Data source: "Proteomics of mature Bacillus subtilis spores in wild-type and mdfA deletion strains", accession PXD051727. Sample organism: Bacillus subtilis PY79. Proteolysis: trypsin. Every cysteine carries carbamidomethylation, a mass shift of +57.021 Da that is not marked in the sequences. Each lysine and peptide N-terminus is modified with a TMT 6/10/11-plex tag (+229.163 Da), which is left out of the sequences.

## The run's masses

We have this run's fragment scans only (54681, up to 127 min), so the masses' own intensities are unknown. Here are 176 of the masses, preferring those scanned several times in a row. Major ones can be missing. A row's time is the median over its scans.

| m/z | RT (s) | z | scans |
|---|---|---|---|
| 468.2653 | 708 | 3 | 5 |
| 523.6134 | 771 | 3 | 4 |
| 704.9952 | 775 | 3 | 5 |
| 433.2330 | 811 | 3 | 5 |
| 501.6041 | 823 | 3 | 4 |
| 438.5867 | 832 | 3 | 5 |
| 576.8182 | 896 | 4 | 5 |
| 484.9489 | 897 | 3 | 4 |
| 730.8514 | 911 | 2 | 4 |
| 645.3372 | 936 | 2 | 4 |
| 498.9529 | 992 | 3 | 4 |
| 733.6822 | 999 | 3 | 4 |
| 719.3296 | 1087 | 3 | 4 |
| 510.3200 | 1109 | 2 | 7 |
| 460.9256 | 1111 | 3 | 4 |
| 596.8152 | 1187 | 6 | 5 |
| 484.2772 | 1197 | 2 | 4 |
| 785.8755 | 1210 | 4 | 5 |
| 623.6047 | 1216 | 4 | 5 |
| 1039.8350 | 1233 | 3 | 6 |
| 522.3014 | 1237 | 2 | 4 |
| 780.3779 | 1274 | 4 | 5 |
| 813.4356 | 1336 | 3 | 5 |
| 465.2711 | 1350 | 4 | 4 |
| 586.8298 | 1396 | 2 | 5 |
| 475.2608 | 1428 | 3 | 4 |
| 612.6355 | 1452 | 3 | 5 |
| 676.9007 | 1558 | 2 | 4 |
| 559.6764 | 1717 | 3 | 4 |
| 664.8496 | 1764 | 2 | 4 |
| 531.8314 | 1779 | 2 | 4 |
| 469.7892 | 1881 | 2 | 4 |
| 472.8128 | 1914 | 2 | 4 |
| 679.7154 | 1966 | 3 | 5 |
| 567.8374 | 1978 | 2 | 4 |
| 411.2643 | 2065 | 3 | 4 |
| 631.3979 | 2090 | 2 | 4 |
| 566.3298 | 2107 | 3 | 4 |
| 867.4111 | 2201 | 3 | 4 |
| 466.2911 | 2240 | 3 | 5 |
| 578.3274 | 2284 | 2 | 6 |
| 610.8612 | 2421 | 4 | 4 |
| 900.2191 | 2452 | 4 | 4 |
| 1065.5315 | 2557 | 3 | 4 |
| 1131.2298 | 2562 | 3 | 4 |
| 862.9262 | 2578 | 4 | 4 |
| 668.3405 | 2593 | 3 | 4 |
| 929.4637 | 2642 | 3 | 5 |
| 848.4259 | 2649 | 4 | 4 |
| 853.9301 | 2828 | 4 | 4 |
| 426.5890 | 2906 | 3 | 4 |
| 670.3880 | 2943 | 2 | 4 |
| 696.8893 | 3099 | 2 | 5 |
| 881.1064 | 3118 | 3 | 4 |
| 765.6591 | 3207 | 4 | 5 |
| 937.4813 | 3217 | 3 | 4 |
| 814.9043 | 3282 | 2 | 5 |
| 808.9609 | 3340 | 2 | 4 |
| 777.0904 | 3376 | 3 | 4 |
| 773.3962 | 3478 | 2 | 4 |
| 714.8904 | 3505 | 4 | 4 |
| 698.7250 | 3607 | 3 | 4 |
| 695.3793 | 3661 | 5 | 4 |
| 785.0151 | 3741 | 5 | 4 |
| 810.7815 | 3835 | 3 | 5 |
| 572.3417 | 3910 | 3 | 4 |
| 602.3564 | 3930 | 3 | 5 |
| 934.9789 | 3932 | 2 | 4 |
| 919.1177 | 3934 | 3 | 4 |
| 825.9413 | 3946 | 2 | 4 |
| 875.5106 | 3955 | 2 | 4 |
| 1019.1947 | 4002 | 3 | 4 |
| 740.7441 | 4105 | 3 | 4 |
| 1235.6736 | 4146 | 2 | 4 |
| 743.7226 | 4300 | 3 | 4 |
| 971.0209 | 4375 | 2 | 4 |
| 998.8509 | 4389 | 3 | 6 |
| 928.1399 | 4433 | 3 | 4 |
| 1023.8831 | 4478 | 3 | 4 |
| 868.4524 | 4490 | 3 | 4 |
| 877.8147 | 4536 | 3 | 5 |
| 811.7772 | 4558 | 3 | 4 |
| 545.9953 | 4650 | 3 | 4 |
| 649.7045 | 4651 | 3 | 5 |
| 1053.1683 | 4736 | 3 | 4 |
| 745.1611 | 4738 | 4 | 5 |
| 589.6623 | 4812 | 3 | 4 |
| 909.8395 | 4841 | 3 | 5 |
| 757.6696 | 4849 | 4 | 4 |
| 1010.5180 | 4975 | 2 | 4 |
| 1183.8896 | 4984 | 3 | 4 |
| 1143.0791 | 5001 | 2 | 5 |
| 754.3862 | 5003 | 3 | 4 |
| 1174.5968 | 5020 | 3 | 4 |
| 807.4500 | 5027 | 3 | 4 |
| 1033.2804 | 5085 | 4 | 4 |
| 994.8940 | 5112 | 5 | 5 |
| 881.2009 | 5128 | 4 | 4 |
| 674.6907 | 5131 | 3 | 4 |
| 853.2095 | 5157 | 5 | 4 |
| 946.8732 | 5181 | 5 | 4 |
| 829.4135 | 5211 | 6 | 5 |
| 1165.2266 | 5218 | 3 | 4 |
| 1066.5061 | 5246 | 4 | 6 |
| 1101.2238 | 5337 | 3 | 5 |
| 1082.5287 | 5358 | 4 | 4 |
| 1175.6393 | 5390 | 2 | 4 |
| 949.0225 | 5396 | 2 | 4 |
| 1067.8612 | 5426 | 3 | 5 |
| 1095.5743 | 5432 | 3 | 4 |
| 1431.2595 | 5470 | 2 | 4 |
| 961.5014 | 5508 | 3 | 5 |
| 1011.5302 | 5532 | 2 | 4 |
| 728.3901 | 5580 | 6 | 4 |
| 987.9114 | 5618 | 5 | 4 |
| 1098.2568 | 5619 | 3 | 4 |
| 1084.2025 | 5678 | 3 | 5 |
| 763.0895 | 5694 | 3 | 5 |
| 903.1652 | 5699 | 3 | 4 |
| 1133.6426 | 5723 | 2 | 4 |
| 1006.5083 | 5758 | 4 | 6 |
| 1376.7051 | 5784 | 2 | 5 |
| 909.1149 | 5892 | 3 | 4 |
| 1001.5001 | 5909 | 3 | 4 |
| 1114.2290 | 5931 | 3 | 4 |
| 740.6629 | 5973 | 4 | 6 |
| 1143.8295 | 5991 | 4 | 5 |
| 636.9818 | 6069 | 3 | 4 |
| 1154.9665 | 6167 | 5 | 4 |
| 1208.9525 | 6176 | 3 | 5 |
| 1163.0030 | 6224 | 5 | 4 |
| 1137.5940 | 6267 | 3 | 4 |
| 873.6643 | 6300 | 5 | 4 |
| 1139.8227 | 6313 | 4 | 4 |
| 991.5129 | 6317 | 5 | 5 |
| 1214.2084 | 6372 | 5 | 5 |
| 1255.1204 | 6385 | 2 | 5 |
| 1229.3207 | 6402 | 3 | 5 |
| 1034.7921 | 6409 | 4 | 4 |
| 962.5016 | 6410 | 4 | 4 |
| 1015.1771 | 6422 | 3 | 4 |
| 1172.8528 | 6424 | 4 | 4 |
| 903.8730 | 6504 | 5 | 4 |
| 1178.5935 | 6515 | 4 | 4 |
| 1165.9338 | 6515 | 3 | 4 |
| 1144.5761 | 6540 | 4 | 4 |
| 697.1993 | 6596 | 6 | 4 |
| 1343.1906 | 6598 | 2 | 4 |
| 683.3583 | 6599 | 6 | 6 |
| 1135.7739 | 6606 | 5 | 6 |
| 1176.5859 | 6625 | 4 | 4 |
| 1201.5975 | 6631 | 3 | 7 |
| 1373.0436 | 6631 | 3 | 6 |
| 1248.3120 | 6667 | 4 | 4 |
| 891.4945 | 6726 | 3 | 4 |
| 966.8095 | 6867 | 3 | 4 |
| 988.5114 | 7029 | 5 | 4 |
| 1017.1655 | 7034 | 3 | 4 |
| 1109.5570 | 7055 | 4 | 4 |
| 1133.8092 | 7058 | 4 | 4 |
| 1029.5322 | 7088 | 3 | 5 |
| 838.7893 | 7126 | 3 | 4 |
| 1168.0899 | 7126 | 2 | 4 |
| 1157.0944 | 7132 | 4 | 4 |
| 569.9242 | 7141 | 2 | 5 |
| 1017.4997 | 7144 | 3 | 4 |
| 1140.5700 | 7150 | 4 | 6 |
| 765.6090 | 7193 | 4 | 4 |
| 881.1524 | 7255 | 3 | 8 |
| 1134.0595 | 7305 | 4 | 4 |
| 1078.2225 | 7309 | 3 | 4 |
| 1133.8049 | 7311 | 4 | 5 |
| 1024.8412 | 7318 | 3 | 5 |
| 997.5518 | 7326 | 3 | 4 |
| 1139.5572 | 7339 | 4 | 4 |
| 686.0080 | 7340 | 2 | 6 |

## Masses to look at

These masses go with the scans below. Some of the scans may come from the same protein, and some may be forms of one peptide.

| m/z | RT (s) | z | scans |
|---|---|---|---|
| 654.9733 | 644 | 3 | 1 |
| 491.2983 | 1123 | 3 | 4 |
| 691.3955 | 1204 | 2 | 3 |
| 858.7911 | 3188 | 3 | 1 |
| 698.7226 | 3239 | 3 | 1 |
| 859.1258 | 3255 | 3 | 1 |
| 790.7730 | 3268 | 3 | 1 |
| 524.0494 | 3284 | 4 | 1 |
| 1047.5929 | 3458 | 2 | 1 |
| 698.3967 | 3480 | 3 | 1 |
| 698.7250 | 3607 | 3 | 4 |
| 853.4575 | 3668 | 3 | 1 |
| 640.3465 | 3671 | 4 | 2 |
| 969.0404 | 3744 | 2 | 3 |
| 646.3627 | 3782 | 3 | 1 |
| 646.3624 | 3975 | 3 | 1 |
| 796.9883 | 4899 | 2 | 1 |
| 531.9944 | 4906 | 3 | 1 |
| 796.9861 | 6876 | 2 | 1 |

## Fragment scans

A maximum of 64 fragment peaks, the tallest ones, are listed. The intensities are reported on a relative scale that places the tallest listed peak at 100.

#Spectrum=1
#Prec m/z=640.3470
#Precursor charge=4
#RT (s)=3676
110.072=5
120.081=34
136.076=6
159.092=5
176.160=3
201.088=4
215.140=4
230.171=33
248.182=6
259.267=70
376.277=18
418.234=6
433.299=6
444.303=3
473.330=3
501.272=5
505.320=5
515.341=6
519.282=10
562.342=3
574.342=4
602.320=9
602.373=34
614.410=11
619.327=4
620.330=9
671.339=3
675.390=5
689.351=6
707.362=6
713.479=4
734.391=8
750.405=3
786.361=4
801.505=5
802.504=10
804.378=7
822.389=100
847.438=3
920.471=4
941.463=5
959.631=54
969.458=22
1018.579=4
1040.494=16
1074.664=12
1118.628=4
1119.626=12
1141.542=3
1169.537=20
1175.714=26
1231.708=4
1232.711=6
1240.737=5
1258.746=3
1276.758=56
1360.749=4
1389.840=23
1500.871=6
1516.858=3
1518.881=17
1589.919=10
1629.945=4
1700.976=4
Explained peaks:
y1 +K: 376.28
y2 +E: 505.32
y3 +P: 602.37
y4 +K: 959.63
y5 +D: 1074.66
y6 +T: 1175.71
y7 +T: 1276.76
y8 +I: 1389.84
y9 +E: 1518.88
y10 +A: 1589.92
b2 +GM: 418.23
b3 +T: 519.28
b4 +T: 620.33
b5 +S: 707.36
b6 +D: 822.39
b7 +F: 969.46
b8 +A: 1040.49
b9 +E: 1169.54
y7-H2O: 1258.75
y9-H2O: 1500.87
b3-H2O: 501.27
b4-H2O: 602.32
b5-H2O: 689.35
b6-H2O: 804.38
a7: 941.46
a9: 1141.54
internal-AE: 201.09
internal-IT: 215.14
internal-TDK: 574.34
internal-TTDK: 675.39
imm. F: 120.08
cleaved tag: 230.17
Best match: GMTTSDFAEITTDKPEK
ID confidence: high, 99%
Other possibilities: none found

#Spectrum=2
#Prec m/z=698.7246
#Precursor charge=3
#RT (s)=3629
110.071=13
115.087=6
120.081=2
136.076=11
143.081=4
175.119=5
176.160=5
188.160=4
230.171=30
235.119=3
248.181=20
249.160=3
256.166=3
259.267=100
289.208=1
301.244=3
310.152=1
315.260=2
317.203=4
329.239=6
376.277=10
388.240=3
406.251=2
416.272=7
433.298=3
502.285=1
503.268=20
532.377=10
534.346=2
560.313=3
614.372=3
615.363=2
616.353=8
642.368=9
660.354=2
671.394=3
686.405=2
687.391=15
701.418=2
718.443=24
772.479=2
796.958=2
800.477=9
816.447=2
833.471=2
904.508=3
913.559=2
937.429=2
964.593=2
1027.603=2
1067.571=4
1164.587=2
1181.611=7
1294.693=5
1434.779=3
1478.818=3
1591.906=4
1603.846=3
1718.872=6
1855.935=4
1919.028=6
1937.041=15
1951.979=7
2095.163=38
Explained peaks:
y1 +R: 175.12
y2 +K: 532.38
y4 +GE: 718.44
y5 +D: 833.47
y6 +A: 904.51
y7 +Y: 1067.57
y8 +N: 1181.61
y9 +I: 1294.69
y11 +AL: 1478.82
y12 +I: 1591.91
b1 +S: 317.20
b2 +A: 388.24
b3 +N(+0.98): 503.27
b4 +I: 616.35
b5 +A: 687.39
b6 +L: 800.48
b7 +I: 913.56
b8 +N: 1027.60
y4-NH3: 701.42
y5-NH3: 816.45
y8-NH3: 1164.59
a1: 289.21
a6: 772.48
imm. Y: 136.08
cleaved tag: 230.17
Best match: SAN(+0.98)IALINYADGEKR
ID confidence: high, 99%
Other possibilities: none found

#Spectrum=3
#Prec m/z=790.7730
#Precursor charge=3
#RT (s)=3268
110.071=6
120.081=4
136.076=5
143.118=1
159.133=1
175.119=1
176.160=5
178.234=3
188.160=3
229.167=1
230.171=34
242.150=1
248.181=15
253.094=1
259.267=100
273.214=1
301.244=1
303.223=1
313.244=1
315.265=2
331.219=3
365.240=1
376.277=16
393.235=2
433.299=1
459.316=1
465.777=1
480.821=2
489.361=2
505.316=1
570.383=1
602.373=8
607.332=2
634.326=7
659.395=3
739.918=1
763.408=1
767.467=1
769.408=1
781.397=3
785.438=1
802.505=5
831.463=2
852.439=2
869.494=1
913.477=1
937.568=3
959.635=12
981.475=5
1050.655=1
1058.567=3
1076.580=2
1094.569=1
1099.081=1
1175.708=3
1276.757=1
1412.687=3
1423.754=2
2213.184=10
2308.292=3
Relative to scan 1, this peptide measures about 188.06 Da lighter. Recurring here: that scan's y1, y2, y3, y4, y6 and y7. Moved by the same mass: that scan's b3 to 331.22 (b1 here), b6 to 634.33 (b4 here), b7 to 781.40 (b5 here), b8 to 852.44 (b6 here), b9 to 981.48 (b7 here).
Explained peaks:
y1 +K: 376.28
y2 +E: 505.32
y3 +P: 602.37
y4 +K: 959.64
y6 +TD: 1175.71
y7 +T: 1276.76
b1 +T: 331.22
b4 +TSD: 634.33
b5 +F: 781.40
b6 +A: 852.44
b7 +E: 981.48
b8 +I: 1094.57
a1: 303.22
imm. F: 120.08
cleaved tag: 230.17
Best match: TTSDFAEITTDKPEK
ID confidence: high, 99%
Other possibilities: none found

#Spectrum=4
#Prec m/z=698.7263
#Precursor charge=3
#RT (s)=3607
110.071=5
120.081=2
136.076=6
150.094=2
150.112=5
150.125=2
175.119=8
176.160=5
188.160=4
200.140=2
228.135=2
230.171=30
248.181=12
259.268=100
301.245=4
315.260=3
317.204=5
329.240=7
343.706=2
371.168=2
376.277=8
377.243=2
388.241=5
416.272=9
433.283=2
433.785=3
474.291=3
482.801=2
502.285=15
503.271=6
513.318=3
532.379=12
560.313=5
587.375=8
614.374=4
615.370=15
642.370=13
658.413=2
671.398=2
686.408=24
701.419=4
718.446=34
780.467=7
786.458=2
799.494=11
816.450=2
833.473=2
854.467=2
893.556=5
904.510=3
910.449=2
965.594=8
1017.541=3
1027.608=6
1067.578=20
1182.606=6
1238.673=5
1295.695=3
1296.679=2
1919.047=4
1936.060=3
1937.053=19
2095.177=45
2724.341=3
The same precursor as scan 2 and at about the same time. A modification may sit on another residue here, which would move the fragments between the two sites. The peaks in common include scan 2's b2, b8, y1, y2, y4, y5, y6 and y7.
Explained peaks:
y1 +R: 175.12
y2 +K: 532.38
y4 +GE: 718.45
y5 +D: 833.47
y6 +A: 904.51
y7 +Y: 1067.58
y8 +N(+0.98): 1182.61
y9 +I: 1295.70
b1 +S: 317.20
b2 +A: 388.24
b3 +N: 502.29
b4 +I: 615.37
b5 +A: 686.41
b6 +L: 799.49
b8 +IN(+0.98): 1027.61
y4-NH3: 701.42
y5-NH3: 816.45
a3: 474.29
a4: 587.38
a5: 658.41
imm. Y: 136.08
cleaved tag: 230.17
Best match: SANIALIN(+0.98)YADGEKR
ID confidence: high, 99%
Other possibilities: none found

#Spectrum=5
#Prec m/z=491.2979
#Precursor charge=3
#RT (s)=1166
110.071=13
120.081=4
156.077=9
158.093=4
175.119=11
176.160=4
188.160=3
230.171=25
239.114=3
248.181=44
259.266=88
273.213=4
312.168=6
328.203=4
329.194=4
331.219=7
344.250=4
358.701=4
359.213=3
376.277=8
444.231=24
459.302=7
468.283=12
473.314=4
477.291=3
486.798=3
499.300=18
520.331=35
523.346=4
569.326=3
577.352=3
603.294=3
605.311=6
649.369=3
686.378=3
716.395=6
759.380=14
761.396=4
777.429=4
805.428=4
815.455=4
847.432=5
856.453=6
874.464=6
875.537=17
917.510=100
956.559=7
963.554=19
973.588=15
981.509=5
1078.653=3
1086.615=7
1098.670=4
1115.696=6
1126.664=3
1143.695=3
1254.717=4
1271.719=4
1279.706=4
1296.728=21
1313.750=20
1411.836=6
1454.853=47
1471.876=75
Explained peaks:
y1 +R: 175.12
y3 +PG: 329.19
y5 +GI: 499.30
y8 +DKD: 1086.62
b4: 973.59
b6 +GI: 1143.70
y1-NH3: 158.09
y3-NH3: 312.17
y7-H2O 2+: 477.29
b4-NH3: 956.56
b6-NH3: 1126.66
a6: 1115.70
parent: 1471.88
cleaved tag: 230.17
Best match: RDKDGIPGR
ID confidence: fairly high, 90%
Other possibilities: none found

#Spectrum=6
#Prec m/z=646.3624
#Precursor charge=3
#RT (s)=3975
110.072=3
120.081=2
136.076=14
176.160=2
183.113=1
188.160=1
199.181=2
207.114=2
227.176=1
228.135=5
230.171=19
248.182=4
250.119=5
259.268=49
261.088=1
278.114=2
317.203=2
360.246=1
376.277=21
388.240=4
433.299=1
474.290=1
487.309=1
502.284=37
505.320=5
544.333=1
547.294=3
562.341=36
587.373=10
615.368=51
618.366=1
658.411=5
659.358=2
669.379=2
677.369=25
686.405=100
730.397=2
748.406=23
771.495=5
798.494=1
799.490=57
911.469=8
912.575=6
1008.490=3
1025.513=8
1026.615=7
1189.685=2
Relative to scan 4, this peptide measures about 157.09 Da lighter. The peaks in common include that scan's b1, b2, b3, b4, b5 and b6. Moved by the same mass: scan 4's y8 to 1025.51 (y7 here).
Explained peaks:
y1 +K: 376.28
y2 +E: 505.32
y3 +G: 562.34
y4 +D: 677.37
y5 +A: 748.41
y6 +Y: 911.47
y7 +N: 1025.51
b1 +S: 317.20
b2 +A: 388.24
b3 +N: 502.28
b4 +I: 615.37
b5 +A: 686.41
b6 +L: 799.49
b7 +I: 912.58
b8 +N: 1026.62
b9 +Y: 1189.69
y2-H2O: 487.31
y3-H2O: 544.33
y4-H2O: 659.36
y5-H2O: 730.40
y7-NH3: 1008.49
b5-NH3: 669.38
a2: 360.25
a3: 474.29
a4: 587.37
a5: 658.41
a6: 771.50
internal-LI-CO: 199.18
internal-LI: 227.18
internal-NI: 228.14
internal-NY-CO: 250.12
internal-NY: 278.11
imm. Y: 136.08
cleaved tag: 230.17
Best match: SANIALINYADGEK
ID confidence: high, 99%
Other possibilities: none found

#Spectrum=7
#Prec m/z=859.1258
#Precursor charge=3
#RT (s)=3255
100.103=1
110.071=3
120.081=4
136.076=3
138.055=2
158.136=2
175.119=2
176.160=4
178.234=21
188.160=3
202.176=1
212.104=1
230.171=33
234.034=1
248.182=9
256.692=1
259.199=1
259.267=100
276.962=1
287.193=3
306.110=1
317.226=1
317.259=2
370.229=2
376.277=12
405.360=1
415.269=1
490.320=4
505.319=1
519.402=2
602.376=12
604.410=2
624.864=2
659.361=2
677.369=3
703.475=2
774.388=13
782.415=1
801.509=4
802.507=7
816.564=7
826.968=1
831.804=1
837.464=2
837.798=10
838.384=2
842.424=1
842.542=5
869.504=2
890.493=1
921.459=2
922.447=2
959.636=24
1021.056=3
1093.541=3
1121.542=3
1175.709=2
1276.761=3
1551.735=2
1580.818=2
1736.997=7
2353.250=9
Explained peaks:
y1 +K: 376.28
y2 +E: 505.32
y3 +P: 602.38
y4 +K: 959.64
y6 +TD: 1175.71
y7 +T: 1276.76
y11: 1737.00
b1 +G: 287.19
b6: 838.38
b2-CH4SO: 370.23
b5-CH4SO: 659.36
b6-CH4SO: 774.39
b7-CH4SO: 921.46
b9-CH4SO: 1121.54
b13-CH4SO: 1551.74
a1: 259.20
parent-CH4SO 3+: 837.46
imm. F: 120.08
cleaved tag: 230.17
parent-CH4SO 3+ 13C: 837.80
Best match: GM(+15.99)TTSDFAEITTDKPEK via the M+1 peak
ID confidence: high, 99%
Other possibilities: none found

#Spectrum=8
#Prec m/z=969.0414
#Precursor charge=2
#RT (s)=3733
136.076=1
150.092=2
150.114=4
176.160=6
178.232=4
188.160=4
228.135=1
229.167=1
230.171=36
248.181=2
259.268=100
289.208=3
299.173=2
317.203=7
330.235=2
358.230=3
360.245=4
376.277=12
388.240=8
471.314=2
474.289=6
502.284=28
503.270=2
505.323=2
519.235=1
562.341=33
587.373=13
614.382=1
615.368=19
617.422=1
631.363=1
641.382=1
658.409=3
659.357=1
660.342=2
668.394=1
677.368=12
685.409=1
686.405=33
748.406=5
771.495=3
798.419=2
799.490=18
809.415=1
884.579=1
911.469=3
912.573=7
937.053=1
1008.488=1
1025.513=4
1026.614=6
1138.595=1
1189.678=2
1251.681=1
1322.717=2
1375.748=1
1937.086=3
The same neutral mass as scan 6, at another charge, but 4 min earlier. Recurring here: that scan's b9, y1, y2, y3, y4, y5, y6 and y7.
Explained peaks:
y1 +K: 376.28
y2 +E: 505.32
y3 +G: 562.34
y4 +D: 677.37
y5 +A: 748.41
y6 +Y: 911.47
y7 +N: 1025.51
y8 +I: 1138.60
y9 +L: 1251.68
y10 +A: 1322.72
b1 +S: 317.20
b2 +A: 388.24
b3 +N: 502.28
b4 +I: 615.37
b5 +A: 686.41
b6 +L: 799.49
b7 +I: 912.57
b8 +N: 1026.61
b9 +Y: 1189.68
b11 +AD: 1375.75
y4-H2O: 659.36
y4-NH3: 660.34
y7-NH3: 1008.49
b5-H2O: 668.39
a1: 289.21
a2: 360.25
a3: 474.29
a4: 587.37
a5: 658.41
a6: 771.50
a7: 884.58
parent: 1937.09
internal-NI: 228.14
internal-ANI: 299.17
imm. Y: 136.08
cleaved tag: 230.17
Best match: SANIALINYADGEK
ID confidence: high, 99%
Other possibilities: none found

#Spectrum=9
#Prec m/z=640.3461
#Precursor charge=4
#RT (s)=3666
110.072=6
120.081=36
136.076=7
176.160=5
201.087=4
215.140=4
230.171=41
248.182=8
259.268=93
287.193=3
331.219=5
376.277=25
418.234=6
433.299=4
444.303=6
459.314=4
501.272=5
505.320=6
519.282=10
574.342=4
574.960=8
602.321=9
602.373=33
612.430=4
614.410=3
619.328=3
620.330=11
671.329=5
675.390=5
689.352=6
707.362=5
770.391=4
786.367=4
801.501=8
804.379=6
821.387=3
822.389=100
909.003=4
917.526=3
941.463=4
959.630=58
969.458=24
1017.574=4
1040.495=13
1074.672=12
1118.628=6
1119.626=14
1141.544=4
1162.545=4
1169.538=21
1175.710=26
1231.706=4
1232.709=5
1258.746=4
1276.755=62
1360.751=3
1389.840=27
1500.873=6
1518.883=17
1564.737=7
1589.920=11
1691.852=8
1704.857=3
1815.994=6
Same precursor as scan 1 and at about the same time. Shared peaks include that scan's y2, y3, y4, y6, y7, y8, y9 and y10.
Explained peaks:
y1 +K: 376.28
y2 +E: 505.32
y3 +P: 602.37
y4 +K: 959.63
y6 +TD: 1175.71
y7 +T: 1276.76
y8 +I: 1389.84
y9 +E: 1518.88
y10 +A: 1589.92
b1 +G: 287.19
b2 +M: 418.23
b3 +T: 519.28
b4 +T: 620.33
b5 +S: 707.36
b6 +D: 822.39
b7 +F: 969.46
b8 +A: 1040.50
b9 +E: 1169.54
y7-H2O: 1258.75
y9-H2O: 1500.87
b3-H2O: 501.27
b4-H2O: 602.32
b5-H2O: 689.35
b6-H2O: 804.38
a7: 941.46
a9: 1141.54
internal-AE: 201.09
internal-IT: 215.14
internal-TDK: 574.34
internal-TTDK: 675.39
imm. F: 120.08
cleaved tag: 230.17
Best match: GMTTSDFAEITTDKPEK
ID confidence: high, 99%
Other possibilities: none found

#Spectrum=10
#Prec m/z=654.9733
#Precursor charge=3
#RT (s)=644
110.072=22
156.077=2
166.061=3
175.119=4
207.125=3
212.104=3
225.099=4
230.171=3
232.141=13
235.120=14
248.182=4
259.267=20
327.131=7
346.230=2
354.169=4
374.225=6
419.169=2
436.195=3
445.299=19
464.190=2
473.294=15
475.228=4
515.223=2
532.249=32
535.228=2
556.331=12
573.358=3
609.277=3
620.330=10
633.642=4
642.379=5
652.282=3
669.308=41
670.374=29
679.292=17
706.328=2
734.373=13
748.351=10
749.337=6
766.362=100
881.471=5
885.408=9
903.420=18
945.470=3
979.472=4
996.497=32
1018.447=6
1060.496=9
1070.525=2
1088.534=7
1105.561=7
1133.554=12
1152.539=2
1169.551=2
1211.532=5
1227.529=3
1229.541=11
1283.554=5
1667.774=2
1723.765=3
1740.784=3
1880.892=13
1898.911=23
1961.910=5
Explained peaks:
y1 +R: 175.12
y2 +G: 232.14
y5 +GGE: 475.23
y6 +G: 532.25
y7 +H: 669.31
y8 +P: 766.36
y9 +H: 903.42
y10 +D: 1018.45
y12 +PN: 1229.54
b2 +GS: 374.23
b3 +V: 473.29
b4 +M(+15.99): 620.33
b5 +N: 734.37
b7 +PN: 945.47
b8 +D: 1060.50
y6-NH3: 515.22
y7-NH3: 652.28
y8-H2O: 748.35
y8-NH3: 749.34
y9-H2O: 885.41
y12-H2O: 1211.53
b4-CH4SO: 556.33
b5-CH4SO: 670.37
b7-CH4SO: 881.47
b8-CH4SO: 996.50
b9-CH4SO: 1133.55
b15-CH4SO: 1667.77
a2: 346.23
a3: 445.30
parent-CH4SO 3+: 633.64
internal-HP-CO: 207.13
internal-NP: 212.10
internal-HP: 235.12
internal-PND: 327.13
internal-PNDH: 464.19
internal-PHGGGE: 535.23
imm. H: 110.07
cleaved tag: 230.17
Best match: GSVM(+15.99)NPNDHPHGGGEGR
ID confidence: high, 99%
Other possibilities: none found

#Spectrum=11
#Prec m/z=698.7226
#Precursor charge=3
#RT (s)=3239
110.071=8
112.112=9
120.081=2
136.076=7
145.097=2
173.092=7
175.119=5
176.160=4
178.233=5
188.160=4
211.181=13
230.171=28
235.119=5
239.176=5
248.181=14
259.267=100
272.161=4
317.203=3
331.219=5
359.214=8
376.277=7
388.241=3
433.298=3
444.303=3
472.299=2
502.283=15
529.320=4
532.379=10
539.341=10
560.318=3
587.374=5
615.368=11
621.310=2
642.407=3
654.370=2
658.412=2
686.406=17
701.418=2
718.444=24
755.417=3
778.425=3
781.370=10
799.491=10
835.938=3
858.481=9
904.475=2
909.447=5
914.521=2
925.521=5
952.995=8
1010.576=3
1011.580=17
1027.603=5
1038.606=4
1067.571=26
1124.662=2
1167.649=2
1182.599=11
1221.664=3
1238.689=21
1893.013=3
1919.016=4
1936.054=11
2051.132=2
Same precursor as scan 2, but 6 min earlier. A modification may sit on another residue here, which would move the fragments between the two sites. The peaks in common include scan 2's b1, b2, b8, y1, y2, y4 and y7.
Explained peaks:
y1 +R: 175.12
y2 +K: 532.38
y3 2+ +E: 331.22
y4 +G: 718.44
y7 +YAD: 1067.57
y8 +N(+0.98): 1182.60
b1 +S: 317.20
b2 +A: 388.24
b3 +N: 502.28
b4 +I: 615.37
b5 +A: 686.41
b6 +L: 799.49
b8 +IN(+0.98): 1027.60
y4-NH3: 701.42
b8-NH3: 1010.58
a4: 587.37
a5: 658.41
imm. Y: 136.08
cleaved tag: 230.17
Best match: SANIALIN(+0.98)YADGEKR
ID confidence: high, 99%
Other possibilities: none found

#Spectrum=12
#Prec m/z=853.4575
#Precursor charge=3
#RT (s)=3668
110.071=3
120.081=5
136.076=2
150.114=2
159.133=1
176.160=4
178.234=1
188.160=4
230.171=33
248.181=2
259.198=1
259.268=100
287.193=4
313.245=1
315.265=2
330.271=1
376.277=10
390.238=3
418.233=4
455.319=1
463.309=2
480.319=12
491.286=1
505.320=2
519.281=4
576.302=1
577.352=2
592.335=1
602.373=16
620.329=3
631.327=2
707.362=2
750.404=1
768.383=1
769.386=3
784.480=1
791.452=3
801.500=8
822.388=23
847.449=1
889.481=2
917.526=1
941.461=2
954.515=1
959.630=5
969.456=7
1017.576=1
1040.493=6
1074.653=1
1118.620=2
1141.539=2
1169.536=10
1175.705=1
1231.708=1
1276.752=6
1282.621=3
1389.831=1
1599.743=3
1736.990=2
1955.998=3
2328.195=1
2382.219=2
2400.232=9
Same neutral mass as scan 9, in a different charge state and at about the same time. The peaks in common include scan 9's b9, y1, y2, y3, y4, y6, y7 and y8.
Explained peaks:
y1 +K: 376.28
y2 +E: 505.32
y3 +P: 602.37
y4 +K: 959.63
y4 2+: 480.32
y5 +D: 1074.65
y6 +T: 1175.71
y7 +T: 1276.75
y8 +I: 1389.83
y11 +FAE: 1736.99
b1 +G: 287.19
b2 +M: 418.23
b3 +T: 519.28
b4 +T: 620.33
b5 +S: 707.36
b6 +D: 822.39
b7 +F: 969.46
b8 +A: 1040.49
b9 +E: 1169.54
b10 +I: 1282.62
b13 +TTD: 1599.74
a1: 259.20
a2: 390.24
a3: 491.29
a4: 592.34
a7: 941.46
a9: 1141.54
parent-H2O 3+: 847.45
imm. F: 120.08
cleaved tag: 230.17
Best match: GMTTSDFAEITTDKPEK
ID confidence: high, 99%
Other possibilities: none found

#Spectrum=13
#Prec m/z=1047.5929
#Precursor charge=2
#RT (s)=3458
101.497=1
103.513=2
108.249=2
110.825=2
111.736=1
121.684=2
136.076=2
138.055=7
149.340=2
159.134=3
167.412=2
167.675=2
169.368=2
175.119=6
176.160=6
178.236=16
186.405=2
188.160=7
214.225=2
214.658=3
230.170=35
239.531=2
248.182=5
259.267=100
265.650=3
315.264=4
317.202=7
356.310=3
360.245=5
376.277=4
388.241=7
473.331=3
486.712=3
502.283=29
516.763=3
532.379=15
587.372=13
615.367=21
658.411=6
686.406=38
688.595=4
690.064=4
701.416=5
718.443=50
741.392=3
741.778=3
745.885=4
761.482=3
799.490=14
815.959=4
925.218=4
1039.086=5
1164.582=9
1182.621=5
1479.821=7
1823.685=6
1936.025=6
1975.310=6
Explained peaks:
y1 +R: 175.12
y2 +K: 532.38
y4 +GE: 718.44
b1 +S: 317.20
b2 +A: 388.24
b3 +N: 502.28
b4 +I: 615.37
b5 +A: 686.41
b6 +L: 799.49
y4-NH3: 701.42
y8-NH3: 1164.58
a2: 360.25
a4: 587.37
a5: 658.41
imm. Y: 136.08
cleaved tag: 230.17
Best match: SANIALINYADGEKR via the M+1 peak
ID confidence: high, 99%
Other possibilities: none found

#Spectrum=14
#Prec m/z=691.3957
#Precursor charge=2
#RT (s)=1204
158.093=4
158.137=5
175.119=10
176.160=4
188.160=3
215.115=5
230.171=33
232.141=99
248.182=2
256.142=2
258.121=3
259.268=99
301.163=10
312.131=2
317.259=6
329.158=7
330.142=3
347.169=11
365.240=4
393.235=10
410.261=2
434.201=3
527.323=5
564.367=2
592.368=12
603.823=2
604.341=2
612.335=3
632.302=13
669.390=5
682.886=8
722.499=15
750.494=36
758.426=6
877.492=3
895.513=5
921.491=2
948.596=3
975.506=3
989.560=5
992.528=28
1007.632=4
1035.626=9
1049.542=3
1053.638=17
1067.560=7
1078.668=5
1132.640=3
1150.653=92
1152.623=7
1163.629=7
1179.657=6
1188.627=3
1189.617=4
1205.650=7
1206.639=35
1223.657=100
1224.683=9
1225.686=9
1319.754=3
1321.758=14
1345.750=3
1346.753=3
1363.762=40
Explained peaks:
y1 +R: 175.12
y2 +G: 232.14
y3 +N(+0.98): 347.17
y4 +S: 434.20
y6 +PT: 632.30
y7 +K: 989.56
b1 +Y: 393.24
b2 +K: 750.49
b4 +PT: 948.60
b5 +S: 1035.63
b6 +N(+0.98): 1150.65
b7 2+ +G: 604.34
y1-NH3: 158.09
y2-NH3: 215.12
y3-H2O: 329.16
y3-NH3: 330.14
b6-H2O: 1132.64
a1: 365.24
a2: 722.50
a5: 1007.63
parent-NH3 2+: 682.89
cleaved tag: 230.17
Best match: YKPTSN(+0.98)GR
ID confidence: high, 99%
Other possibilities: none found

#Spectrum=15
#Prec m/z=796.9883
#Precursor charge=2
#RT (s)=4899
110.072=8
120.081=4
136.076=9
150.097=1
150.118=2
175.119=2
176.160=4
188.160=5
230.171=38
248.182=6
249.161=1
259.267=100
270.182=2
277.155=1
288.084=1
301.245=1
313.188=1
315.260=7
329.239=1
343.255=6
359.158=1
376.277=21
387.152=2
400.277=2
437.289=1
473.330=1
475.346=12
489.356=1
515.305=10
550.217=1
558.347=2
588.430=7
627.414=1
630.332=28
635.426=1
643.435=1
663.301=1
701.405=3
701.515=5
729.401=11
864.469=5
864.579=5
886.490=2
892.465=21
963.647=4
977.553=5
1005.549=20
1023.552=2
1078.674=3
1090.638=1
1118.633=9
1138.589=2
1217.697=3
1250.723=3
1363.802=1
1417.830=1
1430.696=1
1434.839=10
Explained peaks:
y1 +K: 376.28
y2 +V: 475.35
y3 +I: 588.43
y4 +L: 701.52
y5 +Y: 864.58
y6 +V: 963.65
y7 +D: 1078.67
y9 +GD: 1250.72
b1 +I: 343.26
b2 +G: 400.28
b3 +D: 515.31
b4 +D: 630.33
b5 +V: 729.40
b6 +Y: 892.47
b7 +L: 1005.55
b8 +I: 1118.63
b9 +V: 1217.70
a1: 315.26
a5: 701.41
a6: 864.47
a7: 977.55
a8: 1090.64
internal-YL-CO: 249.16
internal-YL: 277.16
internal-GDD: 288.08
internal-GDDV: 387.15
imm. Y: 136.08
cleaved tag: 230.17
Best match: IGDDVYLIVK
ID confidence: high, 99%
Other possibilities: none found

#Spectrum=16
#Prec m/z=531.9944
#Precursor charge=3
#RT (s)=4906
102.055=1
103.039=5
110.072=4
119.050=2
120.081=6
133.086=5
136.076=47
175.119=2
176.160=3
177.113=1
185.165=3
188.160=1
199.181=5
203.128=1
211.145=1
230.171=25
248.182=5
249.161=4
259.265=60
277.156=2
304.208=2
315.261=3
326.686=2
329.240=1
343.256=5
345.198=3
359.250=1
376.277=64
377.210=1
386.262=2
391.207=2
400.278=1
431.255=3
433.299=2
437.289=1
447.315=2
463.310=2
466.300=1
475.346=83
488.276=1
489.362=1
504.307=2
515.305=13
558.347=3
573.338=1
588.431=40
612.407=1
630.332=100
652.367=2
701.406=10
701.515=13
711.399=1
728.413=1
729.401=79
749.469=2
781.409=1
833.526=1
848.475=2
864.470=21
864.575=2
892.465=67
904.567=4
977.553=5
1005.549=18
Explained peaks:
y1 +K: 376.28
y2 +V: 475.35
y3 +I: 588.43
y4 +L: 701.52
y5 +Y: 864.58
b1 +I: 343.26
b2 +G: 400.28
b3 +D: 515.31
b4 +D: 630.33
b5 +V: 729.40
b6 +Y: 892.47
b7 +L: 1005.55
y1-NH3: 359.25
a1: 315.26
a5: 701.41
a6: 864.47
a7: 977.55
internal-YL-CO: 249.16
internal-YL: 277.16
imm. Y: 136.08
cleaved tag: 230.17
Best match: IGDDVYLIVK via the M+1 peak
ID confidence: high, 99%
Other possibilities: none found

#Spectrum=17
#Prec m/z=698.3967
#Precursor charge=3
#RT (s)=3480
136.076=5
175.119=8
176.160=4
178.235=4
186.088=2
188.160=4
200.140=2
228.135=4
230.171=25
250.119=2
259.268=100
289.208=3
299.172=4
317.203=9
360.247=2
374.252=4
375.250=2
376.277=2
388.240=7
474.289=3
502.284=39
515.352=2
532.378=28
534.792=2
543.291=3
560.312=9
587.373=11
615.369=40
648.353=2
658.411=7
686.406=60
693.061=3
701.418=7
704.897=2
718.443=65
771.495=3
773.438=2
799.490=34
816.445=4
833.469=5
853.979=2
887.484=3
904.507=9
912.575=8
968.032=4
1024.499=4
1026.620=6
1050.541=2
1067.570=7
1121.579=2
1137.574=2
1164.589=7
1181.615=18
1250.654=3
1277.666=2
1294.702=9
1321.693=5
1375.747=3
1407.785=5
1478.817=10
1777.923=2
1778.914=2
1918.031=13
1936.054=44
Relative to scan 11, this peptide measures about 0.98 Da lighter. The peaks in common include that scan's b3, b4, b5, b6, y1, y2, y4 and y7. Shifted by that mass: that scan's b8 to 1026.62, y8 to 1181.62.
Explained peaks:
y1 +R: 175.12
y2 +K: 532.38
y4 +GE: 718.44
y5 +D: 833.47
y6 +A: 904.51
y7 +Y: 1067.57
y8 +N: 1181.62
y9 +I: 1294.70
y10 +L: 1407.79
y11 +A: 1478.82
b1 +S: 317.20
b2 +A: 388.24
b3 +N: 502.28
b4 +I: 615.37
b5 +A: 686.41
b6 +L: 799.49
b7 +I: 912.58
b8 +N: 1026.62
b11 +YAD: 1375.75
y2-NH3: 515.35
y4-NH3: 701.42
y5-NH3: 816.45
y6-NH3: 887.48
y7-NH3: 1050.54
y8-NH3: 1164.59
y9-NH3: 1277.67
a1: 289.21
a2: 360.25
a3: 474.29
a4: 587.37
a5: 658.41
a6: 771.50
internal-AN: 186.09
internal-NI-CO: 200.14
internal-NI: 228.14
internal-ANI: 299.17
imm. Y: 136.08
cleaved tag: 230.17
Best match: SANIALINYADGEKR
ID confidence: high, 99%
Other possibilities: none found

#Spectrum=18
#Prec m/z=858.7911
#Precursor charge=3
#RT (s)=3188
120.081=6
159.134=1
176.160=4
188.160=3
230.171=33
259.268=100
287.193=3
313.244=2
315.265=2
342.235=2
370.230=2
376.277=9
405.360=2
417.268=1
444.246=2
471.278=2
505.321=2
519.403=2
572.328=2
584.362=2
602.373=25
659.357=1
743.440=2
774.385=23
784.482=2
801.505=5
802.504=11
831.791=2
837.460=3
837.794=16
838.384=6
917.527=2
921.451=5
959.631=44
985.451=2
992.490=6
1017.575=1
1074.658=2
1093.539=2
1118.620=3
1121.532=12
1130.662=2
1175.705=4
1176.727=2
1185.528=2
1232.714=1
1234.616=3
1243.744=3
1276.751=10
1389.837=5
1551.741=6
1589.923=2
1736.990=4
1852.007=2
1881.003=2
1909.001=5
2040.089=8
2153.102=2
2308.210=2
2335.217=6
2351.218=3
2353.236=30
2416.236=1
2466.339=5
Compared with scan 1, this peptide measures about 15.99 Da heavier. Shared peaks include scan 1's y2, y3, y4, y5, y6, y7, y8 and y10. Moved by the same mass: that scan's b6 to 838.38, b7 to 985.45, b9 to 1185.53.
Explained peaks:
y1 +K: 376.28
y2 +E: 505.32
y3 +P: 602.37
y4 +K: 959.63
y5 +D: 1074.66
y6 +T: 1175.71
y7 +T: 1276.75
y8 +I: 1389.84
y10 +AE: 1589.92
y11 +F: 1736.99
y12 +D: 1852.01
y14 +TS: 2040.09
b1 +G: 287.19
b6: 838.38
b7 +F: 985.45
b9 +AE: 1185.53
y3-H2O: 584.36
b2-CH4SO: 370.23
b3-CH4SO: 471.28
b4-CH4SO: 572.33
b5-CH4SO: 659.36
b6-CH4SO: 774.39
b7-CH4SO: 921.45
b8-CH4SO: 992.49
b9-CH4SO: 1121.53
b10-CH4SO: 1234.62
b13-CH4SO: 1551.74
b14-CH4SO: 1909.00
parent-CH4SO 3+: 837.46
imm. F: 120.08
cleaved tag: 230.17
Best match: GM(+15.99)TTSDFAEITTDKPEK
ID confidence: high, 99%
Other possibilities: none found

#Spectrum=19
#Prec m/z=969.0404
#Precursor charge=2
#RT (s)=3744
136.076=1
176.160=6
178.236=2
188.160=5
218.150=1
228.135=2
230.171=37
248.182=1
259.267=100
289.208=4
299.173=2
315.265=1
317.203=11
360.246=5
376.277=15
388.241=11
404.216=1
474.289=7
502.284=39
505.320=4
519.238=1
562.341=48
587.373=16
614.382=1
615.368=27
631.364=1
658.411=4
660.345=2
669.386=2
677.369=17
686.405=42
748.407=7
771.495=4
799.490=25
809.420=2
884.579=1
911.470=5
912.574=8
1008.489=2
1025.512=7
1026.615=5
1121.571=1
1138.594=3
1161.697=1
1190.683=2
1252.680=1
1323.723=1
Same neutral mass as scan 6, in a different charge state, but 4 min earlier. The peaks in common include that scan's b8, y1, y2, y3, y4, y5, y6 and y7.
Explained peaks:
y1 +K: 376.28
y2 +E: 505.32
y3 +G: 562.34
y4 +D: 677.37
y5 +A: 748.41
y6 +Y: 911.47
y7 +N: 1025.51
y8 +I: 1138.59
b1 +S: 317.20
b2 +A: 388.24
b3 +N: 502.28
b4 +I: 615.37
b5 +A: 686.41
b6 +L: 799.49
b7 +I: 912.57
b8 +N: 1026.62
y4-NH3: 660.35
y7-NH3: 1008.49
y8-NH3: 1121.57
b5-NH3: 669.39
a1: 289.21
a2: 360.25
a3: 474.29
a4: 587.37
a5: 658.41
a6: 771.50
a7: 884.58
internal-NI: 228.14
internal-ANI: 299.17
imm. Y: 136.08
cleaved tag: 230.17
Best match: SANIALINYADGEK
ID confidence: high, 99%
Other possibilities: none found

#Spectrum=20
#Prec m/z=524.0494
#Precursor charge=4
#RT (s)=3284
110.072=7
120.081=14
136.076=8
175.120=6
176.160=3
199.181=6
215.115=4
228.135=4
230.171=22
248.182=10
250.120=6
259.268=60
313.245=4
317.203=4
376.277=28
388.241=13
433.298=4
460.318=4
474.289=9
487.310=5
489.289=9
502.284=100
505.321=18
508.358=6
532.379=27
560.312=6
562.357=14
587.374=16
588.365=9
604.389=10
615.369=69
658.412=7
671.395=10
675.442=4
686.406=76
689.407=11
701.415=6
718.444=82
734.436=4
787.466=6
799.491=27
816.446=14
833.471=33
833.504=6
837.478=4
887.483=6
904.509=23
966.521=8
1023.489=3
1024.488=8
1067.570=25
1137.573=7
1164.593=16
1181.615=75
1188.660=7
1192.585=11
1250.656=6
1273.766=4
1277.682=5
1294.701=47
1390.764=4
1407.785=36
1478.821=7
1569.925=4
The same neutral mass as scan 17, in a different charge state, but 3 min earlier. The peaks in common include scan 17's y4, y5, y6, y7, y8, y9, y10 and y11.
Explained peaks:
y1 +R: 175.12
y2 +K: 532.38
y4 +GE: 718.44
y5 +D: 833.47
y6 +A: 904.51
y7 +Y: 1067.57
y8 +N: 1181.62
y9 +I: 1294.70
y10 +L: 1407.79
y11 +A: 1478.82
b1 +S: 317.20
b2 +A: 388.24
b3 +N: 502.28
b4 +I: 615.37
b5 +A: 686.41
b6 +L: 799.49
y4-NH3: 701.42
y5-NH3: 816.45
y6-NH3: 887.48
y8-NH3: 1164.59
y9-NH3: 1277.68
y10-NH3: 1390.76
a3: 474.29
a4: 587.37
a5: 658.41
internal-NI: 228.14
internal-EK: 487.31
imm. Y: 136.08
cleaved tag: 230.17
Best match: SANIALINYADGEKR
ID confidence: high, 99%
Other possibilities: none found

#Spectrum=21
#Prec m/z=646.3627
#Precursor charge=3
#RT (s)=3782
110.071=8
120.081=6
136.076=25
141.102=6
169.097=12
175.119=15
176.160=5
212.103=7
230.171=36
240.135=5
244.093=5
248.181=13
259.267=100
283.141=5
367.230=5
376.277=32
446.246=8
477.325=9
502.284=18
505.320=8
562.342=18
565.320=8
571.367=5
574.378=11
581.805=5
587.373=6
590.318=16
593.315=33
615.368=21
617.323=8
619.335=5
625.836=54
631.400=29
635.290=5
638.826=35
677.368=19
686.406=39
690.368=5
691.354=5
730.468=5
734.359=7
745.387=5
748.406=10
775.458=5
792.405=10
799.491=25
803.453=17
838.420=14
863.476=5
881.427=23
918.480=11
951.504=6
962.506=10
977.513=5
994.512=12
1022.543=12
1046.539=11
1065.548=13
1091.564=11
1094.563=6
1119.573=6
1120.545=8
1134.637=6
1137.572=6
The same neutral mass as scan 19, in a different charge state. The peaks in common include scan 19's b4, b5, b6, y1, y2, y3, y4 and y5.
Explained peaks:
y1 +K: 376.28
y2 +E: 505.32
y3 +G: 562.34
y4 +D: 677.37
y5 +A: 748.41
b3 +SAN: 502.28
b4 +I: 615.37
b5 +A: 686.41
b6 +L: 799.49
a4: 587.37
internal-ADG: 244.09
imm. Y: 136.08
cleaved tag: 230.17
Best match: SANIALINYADGEK
ID confidence: high, 99%
Other possibilities: none found
Probable second peptide in the scan: ESFPLNQYVGPTK (3+, m/z 646.70): b2 446.25, y2 477.33, y3 574.38, b3 593.32, y4 631.40, b4 690.37, y5 730.47, b5 803.45

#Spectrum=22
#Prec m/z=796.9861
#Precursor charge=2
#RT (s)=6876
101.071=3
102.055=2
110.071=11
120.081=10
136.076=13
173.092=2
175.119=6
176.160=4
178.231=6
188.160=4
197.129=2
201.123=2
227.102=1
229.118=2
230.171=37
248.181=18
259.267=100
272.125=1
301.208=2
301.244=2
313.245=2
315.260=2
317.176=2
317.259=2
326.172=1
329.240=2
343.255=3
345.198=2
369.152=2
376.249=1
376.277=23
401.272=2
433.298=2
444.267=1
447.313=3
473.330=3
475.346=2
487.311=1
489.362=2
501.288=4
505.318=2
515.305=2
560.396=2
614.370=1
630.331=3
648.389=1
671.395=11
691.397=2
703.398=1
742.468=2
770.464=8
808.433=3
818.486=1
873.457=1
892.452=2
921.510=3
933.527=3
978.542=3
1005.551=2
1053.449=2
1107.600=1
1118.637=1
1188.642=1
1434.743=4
The same precursor as scan 15, but 33 min later. Recurring here: that scan's b1, b3, b4, b7, b8, y1 and y2.
Explained peaks:
y1 +K: 376.28
y2 +V: 475.35
b1 +I: 343.26
b3 +GD: 515.31
b4 +D: 630.33
b7 +VYL: 1005.55
b8 +I: 1118.64
a1: 315.26
a3: 487.31
imm. Y: 136.08
cleaved tag: 230.17
Best match: IGDDVYLIVK
ID confidence: high, 99%
Other possibilities: none found

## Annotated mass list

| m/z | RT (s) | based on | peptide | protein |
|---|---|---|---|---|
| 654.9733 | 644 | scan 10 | GSVM(+15.99)NPNDHPHGGGEGR | rplB |
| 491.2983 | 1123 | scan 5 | RDKDGIPGR | rplB |
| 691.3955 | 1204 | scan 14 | YKPTSN(+0.98)GR | rplB |
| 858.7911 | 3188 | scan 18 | GM(+15.99)TTSDFAEITTDKPEK | rplB |
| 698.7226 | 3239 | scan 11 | SANIALIN(+0.98)YADGEKR | rplB |
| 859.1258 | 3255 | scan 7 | GM(+15.99)TTSDFAEITTDKPEK via the M+1 peak | rplB |
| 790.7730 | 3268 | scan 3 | TTSDFAEITTDKPEK | rplB |
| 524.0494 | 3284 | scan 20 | SANIALINYADGEKR | rplB |
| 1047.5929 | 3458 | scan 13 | SANIALINYADGEKR via the M+1 peak | rplB |
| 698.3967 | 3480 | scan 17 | SANIALINYADGEKR | rplB |
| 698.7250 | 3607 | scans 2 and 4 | SANIALIN(+0.98)YADGEKR | rplB |
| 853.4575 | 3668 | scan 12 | GMTTSDFAEITTDKPEK | rplB |
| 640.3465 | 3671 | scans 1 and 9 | GMTTSDFAEITTDKPEK | rplB |
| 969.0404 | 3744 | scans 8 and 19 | SANIALINYADGEK | rplB |
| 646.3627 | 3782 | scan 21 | SANIALINYADGEK | rplB |
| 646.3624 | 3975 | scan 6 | SANIALINYADGEK | rplB |
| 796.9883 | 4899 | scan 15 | IGDDVYLIVK | ypzH |
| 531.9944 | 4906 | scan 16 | IGDDVYLIVK via the M+1 peak | ypzH |
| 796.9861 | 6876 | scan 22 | IGDDVYLIVK | ypzH |

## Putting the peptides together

- Scans 1, 2, 3, 4, 5, 6, 7, 8, 9, 10, 11, 12, 13, 14, 17, 18, 19, 20 and 21: 7 peptides of Large ribosomal subunit protein uL2 (rplB, P42919). These scans cover residues 6-13, 15-31, 69-77, 88-102 and 222-238 of its 277 residues.